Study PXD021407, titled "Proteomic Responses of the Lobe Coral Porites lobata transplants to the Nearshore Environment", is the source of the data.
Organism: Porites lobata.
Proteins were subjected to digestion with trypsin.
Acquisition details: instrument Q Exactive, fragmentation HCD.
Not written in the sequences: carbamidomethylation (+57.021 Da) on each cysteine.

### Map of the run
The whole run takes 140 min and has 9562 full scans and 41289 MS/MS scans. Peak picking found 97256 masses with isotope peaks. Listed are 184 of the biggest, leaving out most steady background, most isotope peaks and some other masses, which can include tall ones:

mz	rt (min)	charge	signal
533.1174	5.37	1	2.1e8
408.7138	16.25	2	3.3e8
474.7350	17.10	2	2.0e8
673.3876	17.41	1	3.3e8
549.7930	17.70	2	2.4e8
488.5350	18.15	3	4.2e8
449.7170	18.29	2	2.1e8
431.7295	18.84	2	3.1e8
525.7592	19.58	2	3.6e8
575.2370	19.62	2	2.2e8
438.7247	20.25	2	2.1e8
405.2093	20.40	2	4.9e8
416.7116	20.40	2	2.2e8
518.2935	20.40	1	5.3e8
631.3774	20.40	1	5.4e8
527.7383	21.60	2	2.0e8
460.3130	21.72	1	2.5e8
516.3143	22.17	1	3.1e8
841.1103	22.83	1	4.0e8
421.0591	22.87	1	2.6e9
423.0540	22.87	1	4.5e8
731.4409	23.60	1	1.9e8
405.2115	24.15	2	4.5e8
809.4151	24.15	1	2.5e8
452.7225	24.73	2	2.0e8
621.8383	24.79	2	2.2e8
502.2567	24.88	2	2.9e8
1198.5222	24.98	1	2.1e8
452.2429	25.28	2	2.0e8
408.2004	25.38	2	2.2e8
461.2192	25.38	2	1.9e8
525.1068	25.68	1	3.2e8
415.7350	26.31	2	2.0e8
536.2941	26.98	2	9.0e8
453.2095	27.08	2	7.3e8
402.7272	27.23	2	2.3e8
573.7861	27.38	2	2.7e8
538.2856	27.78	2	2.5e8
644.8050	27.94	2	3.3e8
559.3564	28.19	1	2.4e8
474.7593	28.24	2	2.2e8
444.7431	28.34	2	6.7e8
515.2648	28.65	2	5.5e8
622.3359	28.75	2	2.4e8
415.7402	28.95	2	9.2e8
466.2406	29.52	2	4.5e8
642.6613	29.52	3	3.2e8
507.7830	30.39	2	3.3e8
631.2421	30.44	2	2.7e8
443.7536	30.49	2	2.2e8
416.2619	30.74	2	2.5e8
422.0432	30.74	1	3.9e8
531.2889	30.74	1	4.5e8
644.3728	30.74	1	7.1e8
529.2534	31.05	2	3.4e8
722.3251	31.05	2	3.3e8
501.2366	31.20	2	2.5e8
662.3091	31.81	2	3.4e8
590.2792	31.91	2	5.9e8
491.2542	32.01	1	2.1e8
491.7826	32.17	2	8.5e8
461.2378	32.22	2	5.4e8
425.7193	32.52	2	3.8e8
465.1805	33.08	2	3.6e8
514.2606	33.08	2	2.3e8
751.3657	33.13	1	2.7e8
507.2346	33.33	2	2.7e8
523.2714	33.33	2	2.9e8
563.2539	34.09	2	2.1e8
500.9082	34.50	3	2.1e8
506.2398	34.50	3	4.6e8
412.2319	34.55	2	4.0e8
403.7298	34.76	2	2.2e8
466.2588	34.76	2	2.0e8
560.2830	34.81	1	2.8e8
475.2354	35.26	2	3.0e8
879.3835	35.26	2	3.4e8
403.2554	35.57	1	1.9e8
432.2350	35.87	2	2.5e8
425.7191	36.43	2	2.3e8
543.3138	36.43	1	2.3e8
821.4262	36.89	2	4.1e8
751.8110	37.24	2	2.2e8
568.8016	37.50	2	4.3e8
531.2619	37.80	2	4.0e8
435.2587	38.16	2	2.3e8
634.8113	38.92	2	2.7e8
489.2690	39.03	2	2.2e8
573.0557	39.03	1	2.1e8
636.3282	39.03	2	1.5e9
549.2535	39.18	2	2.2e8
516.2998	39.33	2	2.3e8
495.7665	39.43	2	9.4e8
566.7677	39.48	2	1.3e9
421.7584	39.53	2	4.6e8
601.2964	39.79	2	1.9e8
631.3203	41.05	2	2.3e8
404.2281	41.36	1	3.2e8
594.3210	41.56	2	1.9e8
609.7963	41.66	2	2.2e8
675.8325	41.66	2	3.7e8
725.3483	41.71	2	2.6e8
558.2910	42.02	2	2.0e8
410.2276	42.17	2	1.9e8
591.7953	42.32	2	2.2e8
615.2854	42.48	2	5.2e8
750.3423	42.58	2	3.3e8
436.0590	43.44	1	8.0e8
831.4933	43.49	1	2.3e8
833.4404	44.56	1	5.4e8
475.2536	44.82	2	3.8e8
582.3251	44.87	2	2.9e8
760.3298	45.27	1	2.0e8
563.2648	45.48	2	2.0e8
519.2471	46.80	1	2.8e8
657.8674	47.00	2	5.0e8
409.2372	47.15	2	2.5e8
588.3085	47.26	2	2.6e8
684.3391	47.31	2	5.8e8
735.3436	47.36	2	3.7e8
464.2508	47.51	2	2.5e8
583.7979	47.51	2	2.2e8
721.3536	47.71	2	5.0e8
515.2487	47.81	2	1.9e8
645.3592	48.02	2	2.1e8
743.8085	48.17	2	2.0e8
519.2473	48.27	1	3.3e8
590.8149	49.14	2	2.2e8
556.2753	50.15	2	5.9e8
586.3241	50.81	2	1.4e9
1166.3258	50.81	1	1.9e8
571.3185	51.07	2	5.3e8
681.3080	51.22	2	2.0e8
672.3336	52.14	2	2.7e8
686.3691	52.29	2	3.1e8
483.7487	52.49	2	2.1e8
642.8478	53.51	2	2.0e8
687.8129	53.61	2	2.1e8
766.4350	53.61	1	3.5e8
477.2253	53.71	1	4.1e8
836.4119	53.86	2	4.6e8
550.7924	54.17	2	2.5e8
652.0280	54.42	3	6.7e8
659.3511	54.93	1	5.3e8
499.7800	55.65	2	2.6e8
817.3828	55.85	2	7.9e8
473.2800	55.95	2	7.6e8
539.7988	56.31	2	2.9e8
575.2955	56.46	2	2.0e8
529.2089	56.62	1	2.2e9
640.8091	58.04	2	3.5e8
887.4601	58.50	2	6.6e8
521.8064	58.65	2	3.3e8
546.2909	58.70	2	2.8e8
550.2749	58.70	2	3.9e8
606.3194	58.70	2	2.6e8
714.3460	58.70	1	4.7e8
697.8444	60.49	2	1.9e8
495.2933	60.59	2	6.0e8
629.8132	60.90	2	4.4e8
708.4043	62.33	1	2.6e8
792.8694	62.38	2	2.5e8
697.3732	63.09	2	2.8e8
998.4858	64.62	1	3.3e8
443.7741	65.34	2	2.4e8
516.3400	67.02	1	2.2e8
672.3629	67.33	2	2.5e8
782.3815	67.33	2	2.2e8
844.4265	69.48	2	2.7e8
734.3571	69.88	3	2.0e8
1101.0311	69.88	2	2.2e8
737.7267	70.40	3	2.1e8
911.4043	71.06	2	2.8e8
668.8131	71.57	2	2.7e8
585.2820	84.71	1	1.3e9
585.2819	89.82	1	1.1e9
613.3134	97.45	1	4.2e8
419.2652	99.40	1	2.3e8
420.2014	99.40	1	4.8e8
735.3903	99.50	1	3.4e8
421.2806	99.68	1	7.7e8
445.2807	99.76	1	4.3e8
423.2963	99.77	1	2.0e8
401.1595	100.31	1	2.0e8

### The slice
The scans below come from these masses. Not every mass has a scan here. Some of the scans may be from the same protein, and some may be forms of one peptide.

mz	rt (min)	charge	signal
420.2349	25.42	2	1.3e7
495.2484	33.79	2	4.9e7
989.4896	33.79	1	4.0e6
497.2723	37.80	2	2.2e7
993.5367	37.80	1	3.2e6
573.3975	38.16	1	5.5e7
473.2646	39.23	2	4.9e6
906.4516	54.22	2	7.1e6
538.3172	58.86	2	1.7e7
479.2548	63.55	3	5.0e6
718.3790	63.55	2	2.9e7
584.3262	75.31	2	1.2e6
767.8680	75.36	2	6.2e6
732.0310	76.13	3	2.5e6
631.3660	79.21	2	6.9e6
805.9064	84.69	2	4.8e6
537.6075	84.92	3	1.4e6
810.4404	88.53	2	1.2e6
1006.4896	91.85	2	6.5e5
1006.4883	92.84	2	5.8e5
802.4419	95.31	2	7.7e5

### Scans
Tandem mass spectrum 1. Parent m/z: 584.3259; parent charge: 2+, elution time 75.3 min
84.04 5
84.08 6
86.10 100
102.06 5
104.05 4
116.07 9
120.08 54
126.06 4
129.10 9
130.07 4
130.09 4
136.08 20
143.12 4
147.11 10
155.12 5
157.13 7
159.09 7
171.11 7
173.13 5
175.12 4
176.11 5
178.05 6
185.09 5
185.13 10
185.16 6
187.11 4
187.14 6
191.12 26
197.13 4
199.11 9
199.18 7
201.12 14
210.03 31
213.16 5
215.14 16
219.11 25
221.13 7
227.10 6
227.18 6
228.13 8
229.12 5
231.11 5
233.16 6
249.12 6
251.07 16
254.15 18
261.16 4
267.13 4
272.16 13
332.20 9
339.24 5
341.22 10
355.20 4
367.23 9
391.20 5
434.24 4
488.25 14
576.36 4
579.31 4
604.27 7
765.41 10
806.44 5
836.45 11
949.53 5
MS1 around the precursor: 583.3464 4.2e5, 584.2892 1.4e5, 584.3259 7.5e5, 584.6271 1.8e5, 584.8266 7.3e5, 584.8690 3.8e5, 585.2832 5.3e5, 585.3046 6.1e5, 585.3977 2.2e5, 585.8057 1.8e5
Best match: AFLASVADFVK (0.70)
Annotation: 147.11 -> y1 +K | 579.31 -> y5 | 765.41 -> y7 +SV | 836.45 -> y8 +A | 949.53 -> y9 +L | 219.11 -> b2 +AF | 332.20 -> b3 +L | 129.10 -> y1-18 | 130.09 -> y1-17 | 191.12 -> a2 | 254.15 -> internal-LAS-18 | 272.16 -> internal-LAS | 84.08 -> immonium K-17 | 86.10 -> immonium L/I | 120.08 -> immonium F

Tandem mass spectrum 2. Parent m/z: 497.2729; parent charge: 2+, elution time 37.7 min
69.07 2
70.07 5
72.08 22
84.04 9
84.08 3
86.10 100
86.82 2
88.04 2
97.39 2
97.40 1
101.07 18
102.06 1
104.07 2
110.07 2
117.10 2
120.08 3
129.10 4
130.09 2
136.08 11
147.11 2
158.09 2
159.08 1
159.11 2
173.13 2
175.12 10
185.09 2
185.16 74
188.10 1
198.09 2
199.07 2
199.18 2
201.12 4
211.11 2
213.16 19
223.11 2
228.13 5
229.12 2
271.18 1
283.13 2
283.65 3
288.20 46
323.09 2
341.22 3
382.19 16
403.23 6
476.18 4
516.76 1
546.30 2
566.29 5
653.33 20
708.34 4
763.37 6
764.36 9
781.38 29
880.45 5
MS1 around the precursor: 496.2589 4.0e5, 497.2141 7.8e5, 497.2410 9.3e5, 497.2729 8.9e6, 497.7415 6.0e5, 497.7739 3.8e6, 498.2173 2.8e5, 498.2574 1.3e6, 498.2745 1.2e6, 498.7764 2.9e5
Best match: IVQSYDLR (0.99)
Annotation: 175.12 -> y1 +R | 288.20 -> y2 +L | 403.23 -> y3 +D | 566.29 -> y4 +Y | 283.65 -> y4^2 | 653.33 -> y5 +S | 781.38 -> y6 +Q | 880.45 -> y7 +V | 213.16 -> b2 +IV | 341.22 -> b3 +Q | 158.09 -> y1-17 | 271.18 -> y2-17 | 763.37 -> y6-18 | 764.36 -> y6-17 | 382.19 -> y6-18^2 | 185.16 -> a2 | 201.12 -> internal-DL-28 | 228.13 -> internal-VQ | 229.12 -> internal-DL | 72.08 -> immonium V | 84.04 -> immonium Q-17 | 86.10 -> immonium L/I | 88.04 -> immonium D | 101.07 -> immonium Q | 136.08 -> immonium Y

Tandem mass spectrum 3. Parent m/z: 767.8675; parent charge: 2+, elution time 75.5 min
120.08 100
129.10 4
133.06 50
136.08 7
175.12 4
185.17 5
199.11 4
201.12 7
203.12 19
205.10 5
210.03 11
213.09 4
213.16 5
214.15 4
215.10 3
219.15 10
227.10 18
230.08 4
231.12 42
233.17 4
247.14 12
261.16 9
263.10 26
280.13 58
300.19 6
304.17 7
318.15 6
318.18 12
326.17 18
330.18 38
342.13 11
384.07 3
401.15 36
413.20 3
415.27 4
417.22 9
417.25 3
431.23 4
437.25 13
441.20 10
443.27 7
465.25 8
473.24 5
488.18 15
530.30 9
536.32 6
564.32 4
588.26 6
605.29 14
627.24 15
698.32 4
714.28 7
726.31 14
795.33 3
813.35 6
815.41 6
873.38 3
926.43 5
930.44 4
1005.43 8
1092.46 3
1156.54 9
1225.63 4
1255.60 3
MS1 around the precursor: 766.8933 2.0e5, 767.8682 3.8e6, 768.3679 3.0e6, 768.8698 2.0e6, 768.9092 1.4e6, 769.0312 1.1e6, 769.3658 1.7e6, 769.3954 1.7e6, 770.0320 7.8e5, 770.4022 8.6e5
Best match: MVVISPGMDPEVFN (0.99)
Annotation: 133.06 -> y1 +N | 280.13 -> y2 +F | 605.29 -> y5 +PEV | 1005.43 -> y9 | 1092.46 -> y10 +S | 231.12 -> b2 +MV | 330.18 -> b3 +V | 443.27 -> b4 +I | 530.30 -> b5 +S | 815.41 -> b8 +PGM | 930.44 -> b9 +D | 1156.54 -> b11 +PE | 1255.60 -> b12 +V | 263.10 -> y2-17 | 588.26 -> y5-17 | 203.12 -> a2 | 415.27 -> a4 | 185.17 -> internal-VI-28 | 199.11 -> internal-PE-28 | 201.12 -> internal-IS | 213.09 -> internal-DP | 213.16 -> internal-VI | 219.15 -> internal-VF-28 | 227.10 -> internal-PE | 247.14 -> internal-VF | 300.19 -> internal-VIS | 326.17 -> internal-PEV | 342.13 -> internal-DPE | 401.15 -> internal-PGMD | 441.20 -> internal-DPEV | 473.24 -> internal-PEVF | 627.24 -> internal-PGMDPE | 120.08 -> immonium F

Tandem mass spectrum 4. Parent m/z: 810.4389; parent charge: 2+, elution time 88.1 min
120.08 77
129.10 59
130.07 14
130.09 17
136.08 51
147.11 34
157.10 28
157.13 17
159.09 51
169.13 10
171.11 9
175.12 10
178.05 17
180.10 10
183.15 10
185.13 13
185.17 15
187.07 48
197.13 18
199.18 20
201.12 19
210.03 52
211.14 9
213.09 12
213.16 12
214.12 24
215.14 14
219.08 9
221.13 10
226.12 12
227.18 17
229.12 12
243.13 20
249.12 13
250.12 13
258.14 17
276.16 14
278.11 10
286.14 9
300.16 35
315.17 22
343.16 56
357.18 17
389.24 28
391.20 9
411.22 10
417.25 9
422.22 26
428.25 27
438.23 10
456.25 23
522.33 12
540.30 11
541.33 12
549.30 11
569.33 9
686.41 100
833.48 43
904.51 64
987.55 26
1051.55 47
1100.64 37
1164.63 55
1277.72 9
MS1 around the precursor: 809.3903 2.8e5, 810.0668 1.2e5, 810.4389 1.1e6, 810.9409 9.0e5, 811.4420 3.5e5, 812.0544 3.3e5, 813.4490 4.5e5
Best match: GVGEILM[Oxidation]AFPSILEK (0.99)
Annotation: 147.11 -> y1 +K | 276.16 -> y2 +E | 389.24 -> y3 +L | 686.41 -> y6 +PSI | 833.48 -> y7 +F | 417.25 -> y7^2 | 904.51 -> y8 +A | 1051.55 -> y9 +M[Oxidation] | 1164.63 -> y10 +L | 1277.72 -> y11 +I | 157.10 -> b2 +GV | 214.12 -> b3 +G | 343.16 -> b4 +E | 456.25 -> b5 +I | 569.33 -> b6 +L | 130.09 -> y1-17 | 258.14 -> y2-18 | 987.55 -> y9-64 | 1100.64 -> y10-64 | 438.23 -> b5-18 | 129.10 -> a2 | 315.17 -> a4 | 428.25 -> a5 | 541.33 -> a6 | 187.07 -> internal-GE | 199.18 -> internal-IL-28 | 201.12 -> internal-SI | 215.14 -> internal-EI-28 | 219.08 -> internal-M[Oxidation]A | 227.18 -> internal-IL | 243.13 -> internal-EI | 286.14 -> internal-VGE | 300.16 -> internal-GEI | 540.30 -> internal-PSILE | 120.08 -> immonium F

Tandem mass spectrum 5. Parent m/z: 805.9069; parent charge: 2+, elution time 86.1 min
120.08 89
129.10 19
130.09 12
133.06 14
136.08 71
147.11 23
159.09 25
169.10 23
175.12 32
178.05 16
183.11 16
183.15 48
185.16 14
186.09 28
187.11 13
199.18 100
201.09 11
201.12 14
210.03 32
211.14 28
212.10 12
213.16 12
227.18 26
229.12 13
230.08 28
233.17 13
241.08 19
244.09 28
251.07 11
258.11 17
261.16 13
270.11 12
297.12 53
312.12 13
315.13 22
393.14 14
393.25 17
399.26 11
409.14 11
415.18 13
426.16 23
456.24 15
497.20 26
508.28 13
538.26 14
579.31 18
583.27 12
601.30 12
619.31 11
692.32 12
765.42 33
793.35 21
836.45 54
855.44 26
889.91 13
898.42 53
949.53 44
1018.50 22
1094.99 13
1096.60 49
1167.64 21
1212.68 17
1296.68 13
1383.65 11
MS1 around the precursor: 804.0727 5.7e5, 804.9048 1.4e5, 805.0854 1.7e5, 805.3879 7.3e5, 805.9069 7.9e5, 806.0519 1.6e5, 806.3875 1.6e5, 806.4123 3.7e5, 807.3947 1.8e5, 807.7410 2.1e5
Best match: EGQEAFLASVADFVK (0.99)
Annotation: 147.11 -> y1 +K | 393.25 -> y3 +FV | 508.28 -> y4 +D | 579.31 -> y5 +A | 765.42 -> y7 +SV | 836.45 -> y8 +A | 949.53 -> y9 +L | 1096.60 -> y10 +F | 1167.64 -> y11 +A | 1296.68 -> y12 +E | 315.13 -> b3 +EGQ | 129.10 -> y1-18 | 130.09 -> y1-17 | 297.12 -> b3-18 | 426.16 -> b4-18 | 497.20 -> b5-18 | 120.08 -> immonium F
Likely interfering peptide: LIDNYPLSDGGNHYGFITFDR [z=3] - 175.12 -> y1 | 227.18 -> b2 | 456.24 -> b4 | 538.26 -> y4 | 619.31 -> b5 | 855.44 -> y7 | 1018.50 -> y8 | 1383.65 -> y12

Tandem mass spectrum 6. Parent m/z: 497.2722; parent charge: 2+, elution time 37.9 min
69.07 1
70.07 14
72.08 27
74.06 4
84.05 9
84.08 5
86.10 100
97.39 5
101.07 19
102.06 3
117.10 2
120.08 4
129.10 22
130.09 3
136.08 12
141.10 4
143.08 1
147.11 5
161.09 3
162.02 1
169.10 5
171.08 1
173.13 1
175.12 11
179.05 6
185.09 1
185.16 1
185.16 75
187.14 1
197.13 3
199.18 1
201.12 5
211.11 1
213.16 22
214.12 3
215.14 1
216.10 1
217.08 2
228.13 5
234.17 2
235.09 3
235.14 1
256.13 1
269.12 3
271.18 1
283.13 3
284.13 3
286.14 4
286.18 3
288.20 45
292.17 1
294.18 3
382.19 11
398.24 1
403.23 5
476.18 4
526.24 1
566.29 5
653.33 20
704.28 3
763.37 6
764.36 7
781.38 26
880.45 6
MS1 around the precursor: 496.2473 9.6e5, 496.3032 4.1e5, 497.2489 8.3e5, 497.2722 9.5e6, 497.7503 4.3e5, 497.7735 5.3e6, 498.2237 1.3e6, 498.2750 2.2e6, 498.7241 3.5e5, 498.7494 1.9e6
The same precursor as scan 2 and at about the same time. Recurring here: that scan's b2, y1, y2, y3, y4, y5, y6 and y7.
Best match: IVQSYDLR (0.99)
Annotation: 175.12 -> y1 +R | 288.20 -> y2 +L | 403.23 -> y3 +D | 566.29 -> y4 +Y | 653.33 -> y5 +S | 781.38 -> y6 +Q | 880.45 -> y7 +V | 213.16 -> b2 +IV | 271.18 -> y2-17 | 763.37 -> y6-18 | 764.36 -> y6-17 | 382.19 -> y6-18^2 | 185.16 -> a2 | 216.10 -> internal-QS | 228.13 -> internal-VQ | 72.08 -> immonium V | 84.05 -> immonium Q-17 | 86.10 -> immonium L/I | 101.07 -> immonium Q | 136.08 -> immonium Y

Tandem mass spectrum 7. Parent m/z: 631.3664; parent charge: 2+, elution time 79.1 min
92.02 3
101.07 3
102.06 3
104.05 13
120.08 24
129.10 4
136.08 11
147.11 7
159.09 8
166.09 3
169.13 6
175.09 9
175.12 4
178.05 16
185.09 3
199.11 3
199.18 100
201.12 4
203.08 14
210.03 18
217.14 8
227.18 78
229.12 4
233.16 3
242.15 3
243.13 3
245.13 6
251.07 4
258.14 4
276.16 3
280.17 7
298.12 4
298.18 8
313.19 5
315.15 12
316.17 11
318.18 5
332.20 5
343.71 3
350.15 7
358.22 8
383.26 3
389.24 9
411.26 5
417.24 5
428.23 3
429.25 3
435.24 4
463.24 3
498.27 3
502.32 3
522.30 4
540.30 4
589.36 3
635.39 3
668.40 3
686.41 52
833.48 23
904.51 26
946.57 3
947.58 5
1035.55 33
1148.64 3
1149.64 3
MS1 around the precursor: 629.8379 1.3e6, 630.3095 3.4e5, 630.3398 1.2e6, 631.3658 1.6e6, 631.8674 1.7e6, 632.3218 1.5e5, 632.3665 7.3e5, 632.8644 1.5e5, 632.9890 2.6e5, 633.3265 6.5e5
Compared with scan 4, the neutral mass is about 358.14 Da lighter. The peaks in common include that scan's y1, y2, y3, y6, y7, y7^2 and y8.
Best match: ILMAFPSILEK (0.99)
Annotation: 147.11 -> y1 +K | 276.16 -> y2 +E | 389.24 -> y3 +L | 502.32 -> y4 +I | 589.36 -> y5 +S | 686.41 -> y6 +P | 343.71 -> y6^2 | 833.48 -> y7 +F | 417.24 -> y7^2 | 904.51 -> y8 +A | 1035.55 -> y9 +M | 1148.64 -> y10 +L | 227.18 -> b2 +IL | 358.22 -> b3 +M | 429.25 -> b4 +A | 129.10 -> y1-18 | 258.14 -> y2-18 | 668.40 -> y6-18 | 199.18 -> a2 | 175.09 -> internal-MA-28 | 185.09 -> internal-PS | 201.12 -> internal-SI | 203.08 -> internal-MA | 217.14 -> internal-LM-28 | 243.13 -> internal-LE | 245.13 -> internal-LM | 280.17 -> internal-PSI-18 | 298.18 -> internal-PSI | 316.17 -> internal-LMA | 350.15 -> internal-MAF | 411.26 -> internal-PSIL | 463.24 -> internal-LMAF | 540.30 -> internal-PSILE | 102.06 -> immonium E | 104.05 -> immonium M | 120.08 -> immonium F | 1149.64 -> y10 isotope

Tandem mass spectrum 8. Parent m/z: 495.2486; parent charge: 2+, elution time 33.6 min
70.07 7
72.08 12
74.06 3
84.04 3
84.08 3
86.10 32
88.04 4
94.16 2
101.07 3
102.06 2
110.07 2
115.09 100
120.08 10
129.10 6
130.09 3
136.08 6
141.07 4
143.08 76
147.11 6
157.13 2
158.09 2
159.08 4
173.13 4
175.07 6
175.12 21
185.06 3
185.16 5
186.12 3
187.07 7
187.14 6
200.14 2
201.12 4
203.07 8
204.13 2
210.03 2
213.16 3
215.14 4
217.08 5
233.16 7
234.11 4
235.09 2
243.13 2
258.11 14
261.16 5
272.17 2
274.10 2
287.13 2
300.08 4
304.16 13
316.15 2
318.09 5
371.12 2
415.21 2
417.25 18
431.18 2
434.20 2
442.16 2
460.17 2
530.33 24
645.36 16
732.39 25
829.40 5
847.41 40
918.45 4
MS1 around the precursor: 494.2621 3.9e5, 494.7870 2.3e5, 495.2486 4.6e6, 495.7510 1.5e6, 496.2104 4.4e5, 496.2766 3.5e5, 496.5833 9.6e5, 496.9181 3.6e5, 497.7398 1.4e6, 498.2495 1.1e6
Best match: AADSDLIER (0.99)
Annotation: 175.12 -> y1 +R | 304.16 -> y2 +E | 417.25 -> y3 +I | 530.33 -> y4 +L | 645.36 -> y5 +D | 732.39 -> y6 +S | 847.41 -> y7 +D | 918.45 -> y8 +A | 143.08 -> b2 +AA | 258.11 -> b3 +D | 460.17 -> b5 +SD | 158.09 -> y1-17 | 287.13 -> y2-17 | 829.40 -> y7-18 | 415.21 -> y7-18^2 | 442.16 -> b5-18 | 115.09 -> a2 | 159.08 -> internal-AD-28 | 175.07 -> internal-DS-28 | 185.06 -> internal-DS-18 | 187.07 -> internal-AD | 203.07 -> internal-DS | 215.14 -> internal-IE-28 | 243.13 -> internal-IE | 274.10 -> internal-ADS | 300.08 -> internal-DSD-18 | 316.15 -> internal-SDL | 318.09 -> internal-DSD | 431.18 -> internal-DSDL | 84.04 -> immonium E-18 | 86.10 -> immonium L/I | 88.04 -> immonium D | 102.06 -> immonium E

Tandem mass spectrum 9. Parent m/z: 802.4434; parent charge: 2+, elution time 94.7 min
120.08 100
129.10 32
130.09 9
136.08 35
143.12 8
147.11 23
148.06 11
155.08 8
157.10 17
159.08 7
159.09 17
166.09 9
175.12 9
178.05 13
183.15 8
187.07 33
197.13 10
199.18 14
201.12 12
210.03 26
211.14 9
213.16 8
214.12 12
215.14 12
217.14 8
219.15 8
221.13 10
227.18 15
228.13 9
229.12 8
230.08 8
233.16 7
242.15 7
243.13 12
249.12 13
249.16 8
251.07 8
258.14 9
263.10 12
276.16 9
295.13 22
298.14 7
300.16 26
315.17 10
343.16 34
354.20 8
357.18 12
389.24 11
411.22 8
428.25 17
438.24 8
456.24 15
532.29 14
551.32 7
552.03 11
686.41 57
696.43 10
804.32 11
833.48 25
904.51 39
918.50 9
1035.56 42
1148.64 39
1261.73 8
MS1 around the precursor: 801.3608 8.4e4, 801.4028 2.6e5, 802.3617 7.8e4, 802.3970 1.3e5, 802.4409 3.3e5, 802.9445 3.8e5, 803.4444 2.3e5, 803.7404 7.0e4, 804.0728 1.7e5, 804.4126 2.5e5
Relative to scan 4, the neutral mass is about 15.99 Da lighter. The peaks in common include scan 4's b4, b5, y1, y2, y3, y6, y7 and y8. Shifted by that mass: that scan's y9 to 1035.56, y10 to 1148.64, y11 to 1261.73.
Best match: GVGEILMAFPSILEK (0.99)
Annotation: 147.11 -> y1 +K | 276.16 -> y2 +E | 389.24 -> y3 +L | 686.41 -> y6 +PSI | 833.48 -> y7 +F | 904.51 -> y8 +A | 1035.56 -> y9 +M | 1148.64 -> y10 +L | 1261.73 -> y11 +I | 157.10 -> b2 +GV | 214.12 -> b3 +G | 343.16 -> b4 +E | 456.24 -> b5 +I | 130.09 -> y1-17 | 258.14 -> y2-18 | 438.24 -> b5-18 | 551.32 -> b6-18 | 129.10 -> a2 | 315.17 -> a4 | 428.25 -> a5 | 159.08 -> internal-GE-28 | 187.07 -> internal-GE | 199.18 -> internal-IL-28 | 201.12 -> internal-SI | 215.14 -> internal-EI-28 | 227.18 -> internal-IL | 243.13 -> internal-EI | 300.16 -> internal-GEI | 120.08 -> immonium F

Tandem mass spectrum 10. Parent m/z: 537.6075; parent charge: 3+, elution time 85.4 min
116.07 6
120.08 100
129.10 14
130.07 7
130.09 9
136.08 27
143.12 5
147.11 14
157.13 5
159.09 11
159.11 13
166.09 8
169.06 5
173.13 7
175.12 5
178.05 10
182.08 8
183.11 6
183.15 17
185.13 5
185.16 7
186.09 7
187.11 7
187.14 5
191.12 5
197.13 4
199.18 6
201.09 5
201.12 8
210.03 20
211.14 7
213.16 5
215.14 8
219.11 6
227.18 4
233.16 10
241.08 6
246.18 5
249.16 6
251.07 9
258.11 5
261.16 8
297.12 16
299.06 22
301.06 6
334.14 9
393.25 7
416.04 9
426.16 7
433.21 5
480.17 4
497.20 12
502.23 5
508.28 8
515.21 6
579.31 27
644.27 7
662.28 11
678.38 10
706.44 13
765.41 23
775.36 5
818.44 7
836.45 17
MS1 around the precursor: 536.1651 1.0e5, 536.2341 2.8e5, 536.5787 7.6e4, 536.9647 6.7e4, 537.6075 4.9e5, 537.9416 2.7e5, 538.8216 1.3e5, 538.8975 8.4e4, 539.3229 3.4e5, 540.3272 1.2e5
The same neutral mass as scan 5, in a different charge state. Recurring here: scan 5's y1, y3, y4, y5, y7 and y8.
Best match: EGQEAFLASVADFVK (0.99)
Annotation: 147.11 -> y1 +K | 246.18 -> y2 +V | 393.25 -> y3 +F | 197.13 -> y3^2 | 508.28 -> y4 +D | 579.31 -> y5 +A | 678.38 -> y6 +V | 765.41 -> y7 +S | 836.45 -> y8 +A | 515.21 -> b5 | 662.28 -> b6 +F | 775.36 -> b7 +L | 129.10 -> y1-18 | 130.09 -> y1-17 | 818.44 -> y8-18 | 169.06 -> b2-18 | 297.12 -> b3-18 | 426.16 -> b4-18 | 497.20 -> b5-18 | 644.27 -> b6-18 | 157.13 -> internal-LA-28 | 159.11 -> internal-SV-28 | 185.13 -> internal-LA | 186.09 -> internal-GQ | 187.11 -> internal-SV | 191.12 -> internal-AF-28 | 201.09 -> internal-EA | 219.11 -> internal-AF | 233.16 -> internal-FL-28 | 258.11 -> internal-QE | 261.16 -> internal-FL | 334.14 -> internal-ADF | 433.21 -> internal-VADF | 120.08 -> immonium F

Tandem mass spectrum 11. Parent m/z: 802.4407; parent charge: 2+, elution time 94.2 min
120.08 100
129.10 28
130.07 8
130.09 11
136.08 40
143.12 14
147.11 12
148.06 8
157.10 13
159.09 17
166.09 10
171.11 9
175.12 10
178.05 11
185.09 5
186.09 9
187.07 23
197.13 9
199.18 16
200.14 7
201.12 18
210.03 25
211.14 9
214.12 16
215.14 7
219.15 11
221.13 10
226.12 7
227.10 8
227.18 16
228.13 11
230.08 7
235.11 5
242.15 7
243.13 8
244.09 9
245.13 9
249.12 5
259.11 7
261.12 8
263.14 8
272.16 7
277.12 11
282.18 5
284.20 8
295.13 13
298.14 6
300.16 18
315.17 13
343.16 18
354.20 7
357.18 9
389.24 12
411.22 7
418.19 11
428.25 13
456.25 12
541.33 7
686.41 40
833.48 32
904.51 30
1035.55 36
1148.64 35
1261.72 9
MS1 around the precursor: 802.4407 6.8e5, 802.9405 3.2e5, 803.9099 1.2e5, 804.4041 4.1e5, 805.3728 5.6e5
Same precursor as scan 9 and at about the same time. The peaks in common include scan 9's y1, y3, y6, y7, y8, y9, y10 and y11.
Best match: GVGEILMAFPSILEK (0.99)
Annotation: 147.11 -> y1 +K | 389.24 -> y3 +LE | 686.41 -> y6 +PSI | 833.48 -> y7 +F | 904.51 -> y8 +A | 1035.55 -> y9 +M | 1148.64 -> y10 +L | 1261.72 -> y11 +I | 157.10 -> b2 +GV | 214.12 -> b3 +G | 343.16 -> b4 +E | 456.25 -> b5 +I | 130.09 -> y1-17 | 129.10 -> a2 | 315.17 -> a4 | 428.25 -> a5 | 185.09 -> internal-PS | 187.07 -> internal-GE | 199.18 -> internal-IL-28 | 201.12 -> internal-SI | 215.14 -> internal-EI-28 | 227.18 -> internal-IL | 243.13 -> internal-EI | 245.13 -> internal-LM | 300.16 -> internal-GEI | 120.08 -> immonium F

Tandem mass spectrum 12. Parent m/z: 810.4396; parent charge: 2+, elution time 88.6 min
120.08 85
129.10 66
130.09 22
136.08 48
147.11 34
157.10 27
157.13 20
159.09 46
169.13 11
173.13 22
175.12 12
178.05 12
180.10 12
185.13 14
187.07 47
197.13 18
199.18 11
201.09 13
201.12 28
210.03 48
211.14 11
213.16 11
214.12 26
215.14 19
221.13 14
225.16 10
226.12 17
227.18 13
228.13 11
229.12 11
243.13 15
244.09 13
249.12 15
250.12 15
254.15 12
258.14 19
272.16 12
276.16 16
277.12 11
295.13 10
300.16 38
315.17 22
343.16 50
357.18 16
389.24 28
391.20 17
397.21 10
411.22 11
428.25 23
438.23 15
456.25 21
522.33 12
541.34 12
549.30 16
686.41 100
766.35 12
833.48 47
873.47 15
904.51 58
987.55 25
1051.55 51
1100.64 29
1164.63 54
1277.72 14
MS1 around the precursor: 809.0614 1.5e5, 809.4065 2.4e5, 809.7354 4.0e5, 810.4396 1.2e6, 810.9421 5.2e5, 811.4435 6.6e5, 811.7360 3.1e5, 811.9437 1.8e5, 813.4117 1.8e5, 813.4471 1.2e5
The same precursor as scan 4 and at about the same time. Recurring here: that scan's y2, y3, y6, y7, y8, y9, y10 and y11.
Best match: GVGEILM[Oxidation]AFPSILEK (0.99)
Annotation: 147.11 -> y1 +K | 276.16 -> y2 +E | 389.24 -> y3 +L | 686.41 -> y6 +PSI | 833.48 -> y7 +F | 904.51 -> y8 +A | 1051.55 -> y9 +M[Oxidation] | 1164.63 -> y10 +L | 1277.72 -> y11 +I | 157.10 -> b2 +GV | 214.12 -> b3 +G | 343.16 -> b4 +E | 456.25 -> b5 +I | 130.09 -> y1-17 | 258.14 -> y2-18 | 987.55 -> y9-64 | 1100.64 -> y10-64 | 438.23 -> b5-18 | 129.10 -> a2 | 315.17 -> a4 | 428.25 -> a5 | 173.13 -> internal-SI-28 | 187.07 -> internal-GE | 199.18 -> internal-IL-28 | 201.12 -> internal-SI | 215.14 -> internal-EI-28 | 227.18 -> internal-IL | 243.13 -> internal-EI | 300.16 -> internal-GEI | 120.08 -> immonium F

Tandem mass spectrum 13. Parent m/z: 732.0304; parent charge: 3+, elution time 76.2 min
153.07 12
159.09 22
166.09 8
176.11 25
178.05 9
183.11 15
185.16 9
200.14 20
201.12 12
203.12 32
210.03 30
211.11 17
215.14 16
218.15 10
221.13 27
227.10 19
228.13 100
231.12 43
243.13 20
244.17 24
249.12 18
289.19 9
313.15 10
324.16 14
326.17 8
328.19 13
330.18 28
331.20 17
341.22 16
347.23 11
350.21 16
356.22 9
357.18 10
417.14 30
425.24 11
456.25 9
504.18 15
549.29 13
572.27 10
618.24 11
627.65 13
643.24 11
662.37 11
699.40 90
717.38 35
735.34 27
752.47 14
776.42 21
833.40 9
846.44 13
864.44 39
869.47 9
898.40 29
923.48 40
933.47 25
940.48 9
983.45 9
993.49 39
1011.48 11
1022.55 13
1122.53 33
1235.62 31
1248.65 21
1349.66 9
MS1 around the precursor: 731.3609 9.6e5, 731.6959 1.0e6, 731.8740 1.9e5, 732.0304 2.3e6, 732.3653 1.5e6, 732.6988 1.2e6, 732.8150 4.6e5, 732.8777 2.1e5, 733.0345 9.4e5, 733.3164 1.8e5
Best match: MVVISPGM[Oxidation]DPEVFNLSDSLK (0.85)
Annotation: 347.23 -> y3 +SLK | 549.29 -> y5 +SD | 662.37 -> y6 +L | 776.42 -> y7 +N | 923.48 -> y8 +F | 1022.55 -> y9 +V | 1248.65 -> y11 +PE | 231.12 -> b2 +MV | 330.18 -> b3 +V | 203.12 -> a2

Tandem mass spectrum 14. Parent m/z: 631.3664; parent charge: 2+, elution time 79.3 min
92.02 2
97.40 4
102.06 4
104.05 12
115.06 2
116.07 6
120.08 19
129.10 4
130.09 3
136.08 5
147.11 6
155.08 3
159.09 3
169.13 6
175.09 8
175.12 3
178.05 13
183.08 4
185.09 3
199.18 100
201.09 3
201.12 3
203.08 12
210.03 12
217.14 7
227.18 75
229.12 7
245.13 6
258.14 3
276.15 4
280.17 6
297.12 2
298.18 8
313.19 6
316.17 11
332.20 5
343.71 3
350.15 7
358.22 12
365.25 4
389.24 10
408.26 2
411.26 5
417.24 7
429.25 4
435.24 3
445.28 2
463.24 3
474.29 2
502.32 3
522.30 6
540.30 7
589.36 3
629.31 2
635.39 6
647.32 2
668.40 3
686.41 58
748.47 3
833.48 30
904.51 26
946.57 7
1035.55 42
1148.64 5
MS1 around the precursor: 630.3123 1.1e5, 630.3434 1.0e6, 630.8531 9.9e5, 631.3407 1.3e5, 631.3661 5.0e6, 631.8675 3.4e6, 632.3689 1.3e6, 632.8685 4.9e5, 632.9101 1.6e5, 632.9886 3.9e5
The same precursor as scan 7 and at about the same time. The peaks in common include scan 7's y5, y6, y6^2, y7, y7^2, y8, y9 and y10.
Best match: ILMAFPSILEK (0.99)
Annotation: 147.11 -> y1 +K | 276.15 -> y2 +E | 389.24 -> y3 +L | 502.32 -> y4 +I | 589.36 -> y5 +S | 686.41 -> y6 +P | 343.71 -> y6^2 | 833.48 -> y7 +F | 417.24 -> y7^2 | 904.51 -> y8 +A | 1035.55 -> y9 +M | 1148.64 -> y10 +L | 227.18 -> b2 +IL | 358.22 -> b3 +M | 429.25 -> b4 +A | 129.10 -> y1-18 | 130.09 -> y1-17 | 258.14 -> y2-18 | 668.40 -> y6-18 | 199.18 -> a2 | 175.09 -> internal-MA-28 | 185.09 -> internal-PS | 201.12 -> internal-SI | 203.08 -> internal-MA | 217.14 -> internal-LM-28 | 245.13 -> internal-LM | 280.17 -> internal-PSI-18 | 298.18 -> internal-PSI | 316.17 -> internal-LMA | 350.15 -> internal-MAF | 411.26 -> internal-PSIL | 463.24 -> internal-LMAF | 540.30 -> internal-PSILE | 102.06 -> immonium E | 104.05 -> immonium M | 120.08 -> immonium F

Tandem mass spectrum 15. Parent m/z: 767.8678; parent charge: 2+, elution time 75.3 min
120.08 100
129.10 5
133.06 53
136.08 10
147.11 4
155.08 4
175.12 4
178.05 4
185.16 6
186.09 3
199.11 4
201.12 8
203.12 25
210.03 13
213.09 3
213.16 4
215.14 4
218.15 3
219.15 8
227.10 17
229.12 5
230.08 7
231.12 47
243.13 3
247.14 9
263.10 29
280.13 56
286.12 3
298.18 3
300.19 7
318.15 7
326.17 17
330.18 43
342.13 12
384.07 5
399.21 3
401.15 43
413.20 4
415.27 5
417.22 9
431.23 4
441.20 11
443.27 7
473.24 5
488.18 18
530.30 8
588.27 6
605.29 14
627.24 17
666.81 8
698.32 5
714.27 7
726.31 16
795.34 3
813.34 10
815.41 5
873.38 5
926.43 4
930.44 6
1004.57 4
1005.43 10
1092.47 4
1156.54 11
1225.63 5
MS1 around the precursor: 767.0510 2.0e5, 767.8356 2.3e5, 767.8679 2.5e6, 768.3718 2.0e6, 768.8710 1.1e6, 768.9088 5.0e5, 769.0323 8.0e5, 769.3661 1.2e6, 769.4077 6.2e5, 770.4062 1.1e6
Same precursor as scan 3 and at about the same time. Recurring here: that scan's b8, b9, b11, y1, y2, y5, y9 and y10.
Best match: MVVISPGMDPEVFN (0.99)
Annotation: 133.06 -> y1 +N | 280.13 -> y2 +F | 605.29 -> y5 +PEV | 1005.43 -> y9 | 1092.47 -> y10 +S | 231.12 -> b2 +MV | 330.18 -> b3 +V | 443.27 -> b4 +I | 530.30 -> b5 +S | 815.41 -> b8 +PGM | 930.44 -> b9 +D | 1156.54 -> b11 +PE | 263.10 -> y2-17 | 588.27 -> y5-17 | 203.12 -> a2 | 415.27 -> a4 | 155.08 -> internal-PG | 185.16 -> internal-VI-28 | 199.11 -> internal-PE-28 | 201.12 -> internal-IS | 213.09 -> internal-DP | 213.16 -> internal-VI | 219.15 -> internal-VF-28 | 227.10 -> internal-PE | 229.12 -> internal-EV | 247.14 -> internal-VF | 286.12 -> internal-PGM | 298.18 -> internal-ISP | 300.19 -> internal-VIS | 326.17 -> internal-PEV | 342.13 -> internal-DPE | 401.15 -> internal-PGMD | 441.20 -> internal-DPEV | 473.24 -> internal-PEVF | 627.24 -> internal-PGMDPE | 120.08 -> immonium F

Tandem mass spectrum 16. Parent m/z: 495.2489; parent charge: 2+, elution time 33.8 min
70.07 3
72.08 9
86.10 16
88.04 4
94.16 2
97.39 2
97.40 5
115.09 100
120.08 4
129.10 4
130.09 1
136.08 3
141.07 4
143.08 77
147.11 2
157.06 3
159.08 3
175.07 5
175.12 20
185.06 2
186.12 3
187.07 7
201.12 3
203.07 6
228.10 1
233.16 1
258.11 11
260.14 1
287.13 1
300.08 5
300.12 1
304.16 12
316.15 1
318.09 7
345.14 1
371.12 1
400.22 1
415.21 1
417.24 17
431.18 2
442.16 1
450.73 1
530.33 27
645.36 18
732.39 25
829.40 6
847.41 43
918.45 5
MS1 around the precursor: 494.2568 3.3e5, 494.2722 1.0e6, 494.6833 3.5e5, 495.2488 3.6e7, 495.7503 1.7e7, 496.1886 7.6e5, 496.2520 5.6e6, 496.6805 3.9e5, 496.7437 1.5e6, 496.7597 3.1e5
Same precursor as scan 8 and at about the same time. The peaks in common include that scan's y1, y2, y3, y4, y5, y6, y7 and y8.
Best match: AADSDLIER (0.99)
Annotation: 175.12 -> y1 +R | 304.16 -> y2 +E | 417.24 -> y3 +I | 530.33 -> y4 +L | 645.36 -> y5 +D | 732.39 -> y6 +S | 847.41 -> y7 +D | 918.45 -> y8 +A | 143.08 -> b2 +AA | 258.11 -> b3 +D | 345.14 -> b4 +S | 287.13 -> y2-17 | 400.22 -> y3-17 | 829.40 -> y7-18 | 415.21 -> y7-18^2 | 450.73 -> y8-18^2 | 442.16 -> b5-18 | 115.09 -> a2 | 159.08 -> internal-AD-28 | 175.07 -> internal-DS-28 | 185.06 -> internal-DS-18 | 187.07 -> internal-AD | 203.07 -> internal-DS | 300.08 -> internal-DSD-18 | 316.15 -> internal-SDL | 318.09 -> internal-DSD | 431.18 -> internal-DSDL | 86.10 -> immonium L/I | 88.04 -> immonium D

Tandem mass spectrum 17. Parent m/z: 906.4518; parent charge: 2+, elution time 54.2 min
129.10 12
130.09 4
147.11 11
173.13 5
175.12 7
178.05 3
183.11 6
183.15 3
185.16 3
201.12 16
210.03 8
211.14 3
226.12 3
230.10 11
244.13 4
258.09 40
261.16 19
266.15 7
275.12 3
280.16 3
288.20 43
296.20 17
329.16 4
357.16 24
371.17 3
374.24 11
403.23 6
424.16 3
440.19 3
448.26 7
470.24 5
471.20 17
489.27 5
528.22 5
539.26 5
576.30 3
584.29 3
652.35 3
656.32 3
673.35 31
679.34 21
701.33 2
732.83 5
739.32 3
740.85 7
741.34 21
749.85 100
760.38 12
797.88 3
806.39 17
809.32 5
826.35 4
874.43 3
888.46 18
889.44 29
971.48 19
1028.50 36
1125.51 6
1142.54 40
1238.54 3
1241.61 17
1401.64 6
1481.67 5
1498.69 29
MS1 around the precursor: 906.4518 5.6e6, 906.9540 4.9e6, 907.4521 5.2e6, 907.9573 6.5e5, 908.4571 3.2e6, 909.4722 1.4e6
Best match: ISLPCVNGPNSPSDLNK (0.99)
Annotation: 147.11 -> y1 +K | 261.16 -> y2 +N | 374.24 -> y3 +L | 489.27 -> y4 +D | 576.30 -> y5 +S | 673.35 -> y6 +P | 760.38 -> y7 +S | 874.43 -> y8 +N | 971.48 -> y9 +P | 1028.50 -> y10 +G | 1142.54 -> y11 +N | 1241.61 -> y12 +V | 1401.64 -> y13 +C | 701.33 -> y13^2 | 1498.69 -> y14 +P | 749.85 -> y14^2 | 806.39 -> y15^2 +L | 201.12 -> b2 +IS | 129.10 -> y1-18 | 130.09 -> y1-17 | 244.13 -> y2-17 | 656.32 -> y6-17 | 1125.51 -> y11-17 | 1481.67 -> y14-17 | 740.85 -> y14-18^2 | 741.34 -> y14-17^2 | 797.88 -> y15-17^2 | 183.11 -> b2-18 | 296.20 -> b3-18 | 652.35 -> b6-18 | 173.13 -> a2 | 183.15 -> internal-LP-28 | 211.14 -> internal-LP | 230.10 -> internal-PC-28 | 258.09 -> internal-PC | 357.16 -> internal-PCV | 371.17 -> internal-LPC | 470.24 -> internal-LPCV | 471.20 -> internal-PCVN | 528.22 -> internal-PCVNG

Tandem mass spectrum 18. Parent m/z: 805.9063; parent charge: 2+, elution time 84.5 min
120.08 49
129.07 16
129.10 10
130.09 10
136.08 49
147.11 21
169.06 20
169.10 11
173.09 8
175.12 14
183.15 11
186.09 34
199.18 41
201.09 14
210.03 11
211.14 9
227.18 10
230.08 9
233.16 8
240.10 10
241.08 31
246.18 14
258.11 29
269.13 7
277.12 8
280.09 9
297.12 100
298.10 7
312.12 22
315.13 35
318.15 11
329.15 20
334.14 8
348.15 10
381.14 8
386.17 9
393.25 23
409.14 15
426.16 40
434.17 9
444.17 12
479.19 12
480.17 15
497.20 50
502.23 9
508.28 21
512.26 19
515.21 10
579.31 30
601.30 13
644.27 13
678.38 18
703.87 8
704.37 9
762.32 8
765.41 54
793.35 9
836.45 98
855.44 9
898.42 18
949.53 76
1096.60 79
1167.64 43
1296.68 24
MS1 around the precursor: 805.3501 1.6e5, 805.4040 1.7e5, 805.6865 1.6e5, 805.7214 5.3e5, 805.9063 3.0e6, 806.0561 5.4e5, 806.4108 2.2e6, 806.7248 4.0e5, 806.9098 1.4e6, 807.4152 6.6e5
The same precursor as scan 5, but 2 min earlier. Shared peaks include that scan's y4, y5, y7, y8, y9, y10, y11 and y12.
Best match: EGQEAFLASVADFVK (0.99)
Annotation: 147.11 -> y1 +K | 246.18 -> y2 +V | 393.25 -> y3 +F | 508.28 -> y4 +D | 579.31 -> y5 +A | 678.38 -> y6 +V | 765.41 -> y7 +S | 836.45 -> y8 +A | 949.53 -> y9 +L | 1096.60 -> y10 +F | 1167.64 -> y11 +A | 1296.68 -> y12 +E | 315.13 -> b3 +EGQ | 444.17 -> b4 +E | 515.21 -> b5 +A | 129.10 -> y1-18 | 130.09 -> y1-17 | 703.87 -> y13-18^2 | 169.06 -> b2-18 | 297.12 -> b3-18 | 298.10 -> b3-17 | 426.16 -> b4-18 | 497.20 -> b5-18 | 644.27 -> b6-18 | 173.09 -> internal-EA-28 | 186.09 -> internal-GQ | 201.09 -> internal-EA | 240.10 -> internal-QE-18 | 258.11 -> internal-QE | 329.15 -> internal-QEA | 334.14 -> internal-ADF | 348.15 -> internal-EAF | 386.17 -> internal-GQEA | 120.08 -> immonium F | 704.37 -> y13-18^2 isotope

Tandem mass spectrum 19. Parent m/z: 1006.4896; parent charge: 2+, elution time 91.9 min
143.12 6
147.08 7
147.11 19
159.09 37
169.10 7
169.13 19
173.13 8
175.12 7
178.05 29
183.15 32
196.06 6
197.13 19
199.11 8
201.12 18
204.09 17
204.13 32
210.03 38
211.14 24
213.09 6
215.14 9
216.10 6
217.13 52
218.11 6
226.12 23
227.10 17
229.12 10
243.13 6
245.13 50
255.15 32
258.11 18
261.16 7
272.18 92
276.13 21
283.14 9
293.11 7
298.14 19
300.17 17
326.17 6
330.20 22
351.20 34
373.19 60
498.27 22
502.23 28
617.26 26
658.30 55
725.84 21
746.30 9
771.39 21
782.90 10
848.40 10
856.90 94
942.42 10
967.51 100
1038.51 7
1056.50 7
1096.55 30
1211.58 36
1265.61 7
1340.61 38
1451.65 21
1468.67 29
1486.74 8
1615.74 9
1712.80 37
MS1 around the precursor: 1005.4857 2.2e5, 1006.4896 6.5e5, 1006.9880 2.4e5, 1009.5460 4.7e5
Best match: WIPFQEDEPVICFFGK (0.99)
Annotation: 147.11 -> y1 +K | 204.13 -> y2 +G | 351.20 -> y3 +F | 498.27 -> y4 +F | 658.30 -> y5 +C | 771.39 -> y6 +I | 967.51 -> y8 +PV | 1096.55 -> y9 +E | 1211.58 -> y10 +D | 1340.61 -> y11 +E | 1468.67 -> y12 +Q | 1615.74 -> y13 +F | 1712.80 -> y14 +P | 856.90 -> y14^2 | 300.17 -> b2 +WI | 1451.65 -> y12-17 | 725.84 -> y12-18^2 | 272.18 -> a2 | 169.13 -> internal-PV-28 | 183.15 -> internal-IP-28 | 197.13 -> internal-PV | 199.11 -> internal-EP-28 | 211.14 -> internal-IP | 217.13 -> internal-PF-28 | 227.10 -> internal-EP | 245.13 -> internal-PF | 258.11 -> internal-QE | 276.13 -> internal-FQ | 326.17 -> internal-EPV | 373.19 -> internal-PFQ | 502.23 -> internal-PFQE | 617.26 -> internal-PFQED | 746.30 -> internal-PFQEDE | 159.09 -> immonium W

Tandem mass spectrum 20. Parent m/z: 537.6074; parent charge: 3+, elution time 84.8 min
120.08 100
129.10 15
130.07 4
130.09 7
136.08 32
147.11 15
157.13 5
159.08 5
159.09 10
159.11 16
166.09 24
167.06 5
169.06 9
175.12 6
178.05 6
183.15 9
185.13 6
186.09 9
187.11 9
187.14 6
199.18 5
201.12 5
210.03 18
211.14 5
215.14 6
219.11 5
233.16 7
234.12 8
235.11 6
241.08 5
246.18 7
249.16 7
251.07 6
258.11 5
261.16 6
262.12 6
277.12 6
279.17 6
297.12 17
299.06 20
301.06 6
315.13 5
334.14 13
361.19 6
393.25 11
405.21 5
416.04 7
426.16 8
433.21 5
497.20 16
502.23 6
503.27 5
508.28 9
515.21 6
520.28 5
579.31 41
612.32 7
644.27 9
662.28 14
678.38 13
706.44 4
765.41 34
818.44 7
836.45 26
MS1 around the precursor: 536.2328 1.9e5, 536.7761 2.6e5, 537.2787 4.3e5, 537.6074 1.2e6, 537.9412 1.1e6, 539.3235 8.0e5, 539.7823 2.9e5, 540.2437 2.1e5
The same precursor as scan 10. Shared peaks include that scan's y1, y2, y3, y4, y5, y6, y7 and y8.
Best match: EGQEAFLASVADFVK (0.99)
Annotation: 147.11 -> y1 +K | 246.18 -> y2 +V | 393.25 -> y3 +F | 508.28 -> y4 +D | 579.31 -> y5 +A | 678.38 -> y6 +V | 765.41 -> y7 +S | 836.45 -> y8 +A | 315.13 -> b3 +EGQ | 515.21 -> b5 +EA | 662.28 -> b6 +F | 129.10 -> y1-18 | 130.09 -> y1-17 | 818.44 -> y8-18 | 169.06 -> b2-18 | 297.12 -> b3-18 | 426.16 -> b4-18 | 497.20 -> b5-18 | 644.27 -> b6-18 | 159.08 -> a2 | 157.13 -> internal-LA-28 | 159.11 -> internal-SV-28 | 185.13 -> internal-LA | 186.09 -> internal-GQ | 187.11 -> internal-SV | 219.11 -> internal-AF | 233.16 -> internal-FL-28 | 258.11 -> internal-QE | 261.16 -> internal-FL | 334.14 -> internal-ADF | 433.21 -> internal-VADF | 120.08 -> immonium F

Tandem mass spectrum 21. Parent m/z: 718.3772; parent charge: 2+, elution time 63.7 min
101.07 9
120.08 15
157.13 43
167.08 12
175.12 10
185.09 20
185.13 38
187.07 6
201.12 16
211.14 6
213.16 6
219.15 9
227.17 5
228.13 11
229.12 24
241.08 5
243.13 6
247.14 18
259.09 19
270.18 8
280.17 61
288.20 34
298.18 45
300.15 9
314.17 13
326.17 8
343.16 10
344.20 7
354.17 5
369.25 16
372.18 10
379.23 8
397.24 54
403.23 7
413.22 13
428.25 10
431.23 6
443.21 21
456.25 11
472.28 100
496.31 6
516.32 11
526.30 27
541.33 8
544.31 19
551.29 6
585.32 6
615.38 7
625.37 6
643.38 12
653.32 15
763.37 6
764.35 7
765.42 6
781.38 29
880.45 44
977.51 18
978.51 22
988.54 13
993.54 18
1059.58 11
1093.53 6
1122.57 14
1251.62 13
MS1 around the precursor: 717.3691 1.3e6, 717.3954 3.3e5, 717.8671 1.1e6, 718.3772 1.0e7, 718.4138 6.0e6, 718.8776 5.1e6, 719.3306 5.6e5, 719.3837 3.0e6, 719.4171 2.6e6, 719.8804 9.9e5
Compared with scan 2, the neutral mass is about 442.21 Da heavier. Recurring here: scan 2's y1, y2, y3, y5, y6 and y7.
Best match: ALEEIVQSYDLR (0.99)
Annotation: 175.12 -> y1 +R | 288.20 -> y2 +L | 403.23 -> y3 +D | 653.32 -> y5 +SY | 781.38 -> y6 +Q | 880.45 -> y7 +V | 993.54 -> y8 +I | 1122.57 -> y9 +E | 1251.62 -> y10 +E | 185.13 -> b2 +AL | 314.17 -> b3 +E | 443.21 -> b4 +E | 763.37 -> y6-18 | 764.35 -> y6-17 | 157.13 -> a2 | 354.17 -> internal-LEE-18 | 372.18 -> internal-LEE | 428.25 -> internal-IVQS | 101.07 -> immonium Q

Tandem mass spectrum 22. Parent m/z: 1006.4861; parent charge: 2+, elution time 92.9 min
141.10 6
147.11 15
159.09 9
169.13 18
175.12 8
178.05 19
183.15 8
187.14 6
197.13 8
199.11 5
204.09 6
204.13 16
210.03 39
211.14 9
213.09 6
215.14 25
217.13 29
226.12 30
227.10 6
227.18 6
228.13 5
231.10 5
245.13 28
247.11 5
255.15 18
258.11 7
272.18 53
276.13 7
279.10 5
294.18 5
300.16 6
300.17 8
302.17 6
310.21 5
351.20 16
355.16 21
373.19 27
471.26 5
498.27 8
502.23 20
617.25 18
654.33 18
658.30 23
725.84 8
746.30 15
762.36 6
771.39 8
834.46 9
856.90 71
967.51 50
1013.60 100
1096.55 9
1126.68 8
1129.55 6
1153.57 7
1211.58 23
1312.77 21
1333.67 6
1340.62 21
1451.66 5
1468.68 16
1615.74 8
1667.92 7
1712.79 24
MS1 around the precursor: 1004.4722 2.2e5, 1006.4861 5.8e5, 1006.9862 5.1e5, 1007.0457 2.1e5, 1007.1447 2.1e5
Same precursor as scan 19. Recurring here: scan 19's y8, y9, y10, y11, y12, y13, y14 and y14^2.
Best match: WIPFQEDEPVICFFGK (0.99)
Annotation: 147.11 -> y1 +K | 204.13 -> y2 +G | 351.20 -> y3 +F | 498.27 -> y4 +F | 658.30 -> y5 +C | 771.39 -> y6 +I | 967.51 -> y8 +PV | 1096.55 -> y9 +E | 1211.58 -> y10 +D | 1340.62 -> y11 +E | 1468.68 -> y12 +Q | 1615.74 -> y13 +F | 1712.79 -> y14 +P | 856.90 -> y14^2 | 300.17 -> b2 +WI | 1451.66 -> y12-17 | 725.84 -> y12-18^2 | 272.18 -> a2 | 310.21 -> internal-PVI | 373.19 -> internal-PFQ | 502.23 -> internal-PFQE | 617.25 -> internal-PFQED | 746.30 -> internal-PFQEDE | 159.09 -> immonium W

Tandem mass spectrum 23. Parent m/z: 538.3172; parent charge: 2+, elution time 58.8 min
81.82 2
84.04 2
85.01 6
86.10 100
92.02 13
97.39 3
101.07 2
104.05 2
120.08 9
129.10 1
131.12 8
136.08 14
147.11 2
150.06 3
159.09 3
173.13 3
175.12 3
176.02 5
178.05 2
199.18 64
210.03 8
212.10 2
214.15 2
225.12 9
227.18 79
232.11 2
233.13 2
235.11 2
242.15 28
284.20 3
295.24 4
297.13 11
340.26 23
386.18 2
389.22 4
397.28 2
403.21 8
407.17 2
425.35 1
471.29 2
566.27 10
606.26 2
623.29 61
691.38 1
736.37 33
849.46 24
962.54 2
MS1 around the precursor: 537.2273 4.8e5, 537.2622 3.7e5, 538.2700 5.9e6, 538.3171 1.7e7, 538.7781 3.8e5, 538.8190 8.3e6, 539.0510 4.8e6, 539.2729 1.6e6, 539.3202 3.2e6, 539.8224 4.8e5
Best match: LLLIGYGGNR (0.99)
Annotation: 175.12 -> y1 +R | 403.21 -> y4 +GGN | 566.27 -> y5 +Y | 623.29 -> y6 +G | 736.37 -> y7 +I | 849.46 -> y8 +L | 962.54 -> y9 +L | 227.18 -> b2 +LL | 340.26 -> b3 +L | 386.18 -> y4-17 | 606.26 -> y6-17 | 199.18 -> a2 | 284.20 -> internal-LIG | 397.28 -> internal-LLIG | 86.10 -> immonium L/I | 136.08 -> immonium Y

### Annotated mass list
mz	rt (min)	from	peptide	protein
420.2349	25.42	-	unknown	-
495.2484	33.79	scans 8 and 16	AADSDLIER	Glycosyl transferase family 1 domain-containing protein (A0ABN8N6B5)
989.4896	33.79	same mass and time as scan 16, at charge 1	AADSDLIER	Glycosyl transferase family 1 domain-containing protein (A0ABN8N6B5)
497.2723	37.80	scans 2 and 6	IVQSYDLR	Glycosyl transferase family 1 domain-containing protein (A0ABN8N6B5)
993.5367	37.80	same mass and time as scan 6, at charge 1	IVQSYDLR	Glycosyl transferase family 1 domain-containing protein (A0ABN8N6B5)
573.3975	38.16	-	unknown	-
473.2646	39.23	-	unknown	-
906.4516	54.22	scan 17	ISLPCVNGPNSPSDLNK	Glycosyl transferase family 1 domain-containing protein (A0ABN8N6B5)
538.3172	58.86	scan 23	LLLIGYGGNR	Glycosyl transferase family 1 domain-containing protein (A0ABN8N6B5)
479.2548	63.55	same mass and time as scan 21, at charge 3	ALEEIVQSYDLR	Glycosyl transferase family 1 domain-containing protein (A0ABN8N6B5)
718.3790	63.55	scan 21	ALEEIVQSYDLR	Glycosyl transferase family 1 domain-containing protein (A0ABN8N6B5)
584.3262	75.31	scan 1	AFLASVADFVK (uncertain)	Glycosyl transferase family 1 domain-containing protein (A0ABN8N6B5), if the peptide is right
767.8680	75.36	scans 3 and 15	MVVISPGMDPEVFN	Glycosyl transferase family 1 domain-containing protein (A0ABN8N6B5)
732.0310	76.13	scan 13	MVVISPGM[Oxidation]DPEVFNLSDSLK	Glycosyl transferase family 1 domain-containing protein (A0ABN8N6B5)
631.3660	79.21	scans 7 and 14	ILMAFPSILEK	Glycosyl transferase family 1 domain-containing protein (A0ABN8N6B5)
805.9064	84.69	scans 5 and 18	EGQEAFLASVADFVK	Glycosyl transferase family 1 domain-containing protein (A0ABN8N6B5)
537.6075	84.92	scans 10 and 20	EGQEAFLASVADFVK	Glycosyl transferase family 1 domain-containing protein (A0ABN8N6B5)
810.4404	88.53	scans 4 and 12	GVGEILM[Oxidation]AFPSILEK	Glycosyl transferase family 1 domain-containing protein (A0ABN8N6B5)
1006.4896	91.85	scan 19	WIPFQEDEPVICFFGK	Glycosyl transferase family 1 domain-containing protein (A0ABN8N6B5)
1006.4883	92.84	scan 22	WIPFQEDEPVICFFGK	Glycosyl transferase family 1 domain-containing protein (A0ABN8N6B5)
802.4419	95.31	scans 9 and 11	GVGEILMAFPSILEK	Glycosyl transferase family 1 domain-containing protein (A0ABN8N6B5)

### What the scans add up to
- Scans 2, 3, 4, 5, 6, 7, 8, 9, 10, 11, 12, 13, 14, 15, 16, 17, 18, 19, 20, 21, 22 and 23: 11 peptides of Glycosyl transferase family 1 domain-containing protein (PLOB_00045706, A0ABN8N6B5). These scans cover residues 210-244, 255-308, 314-328 and 334-343 of its 530 residues. Scan 1 may belong here too.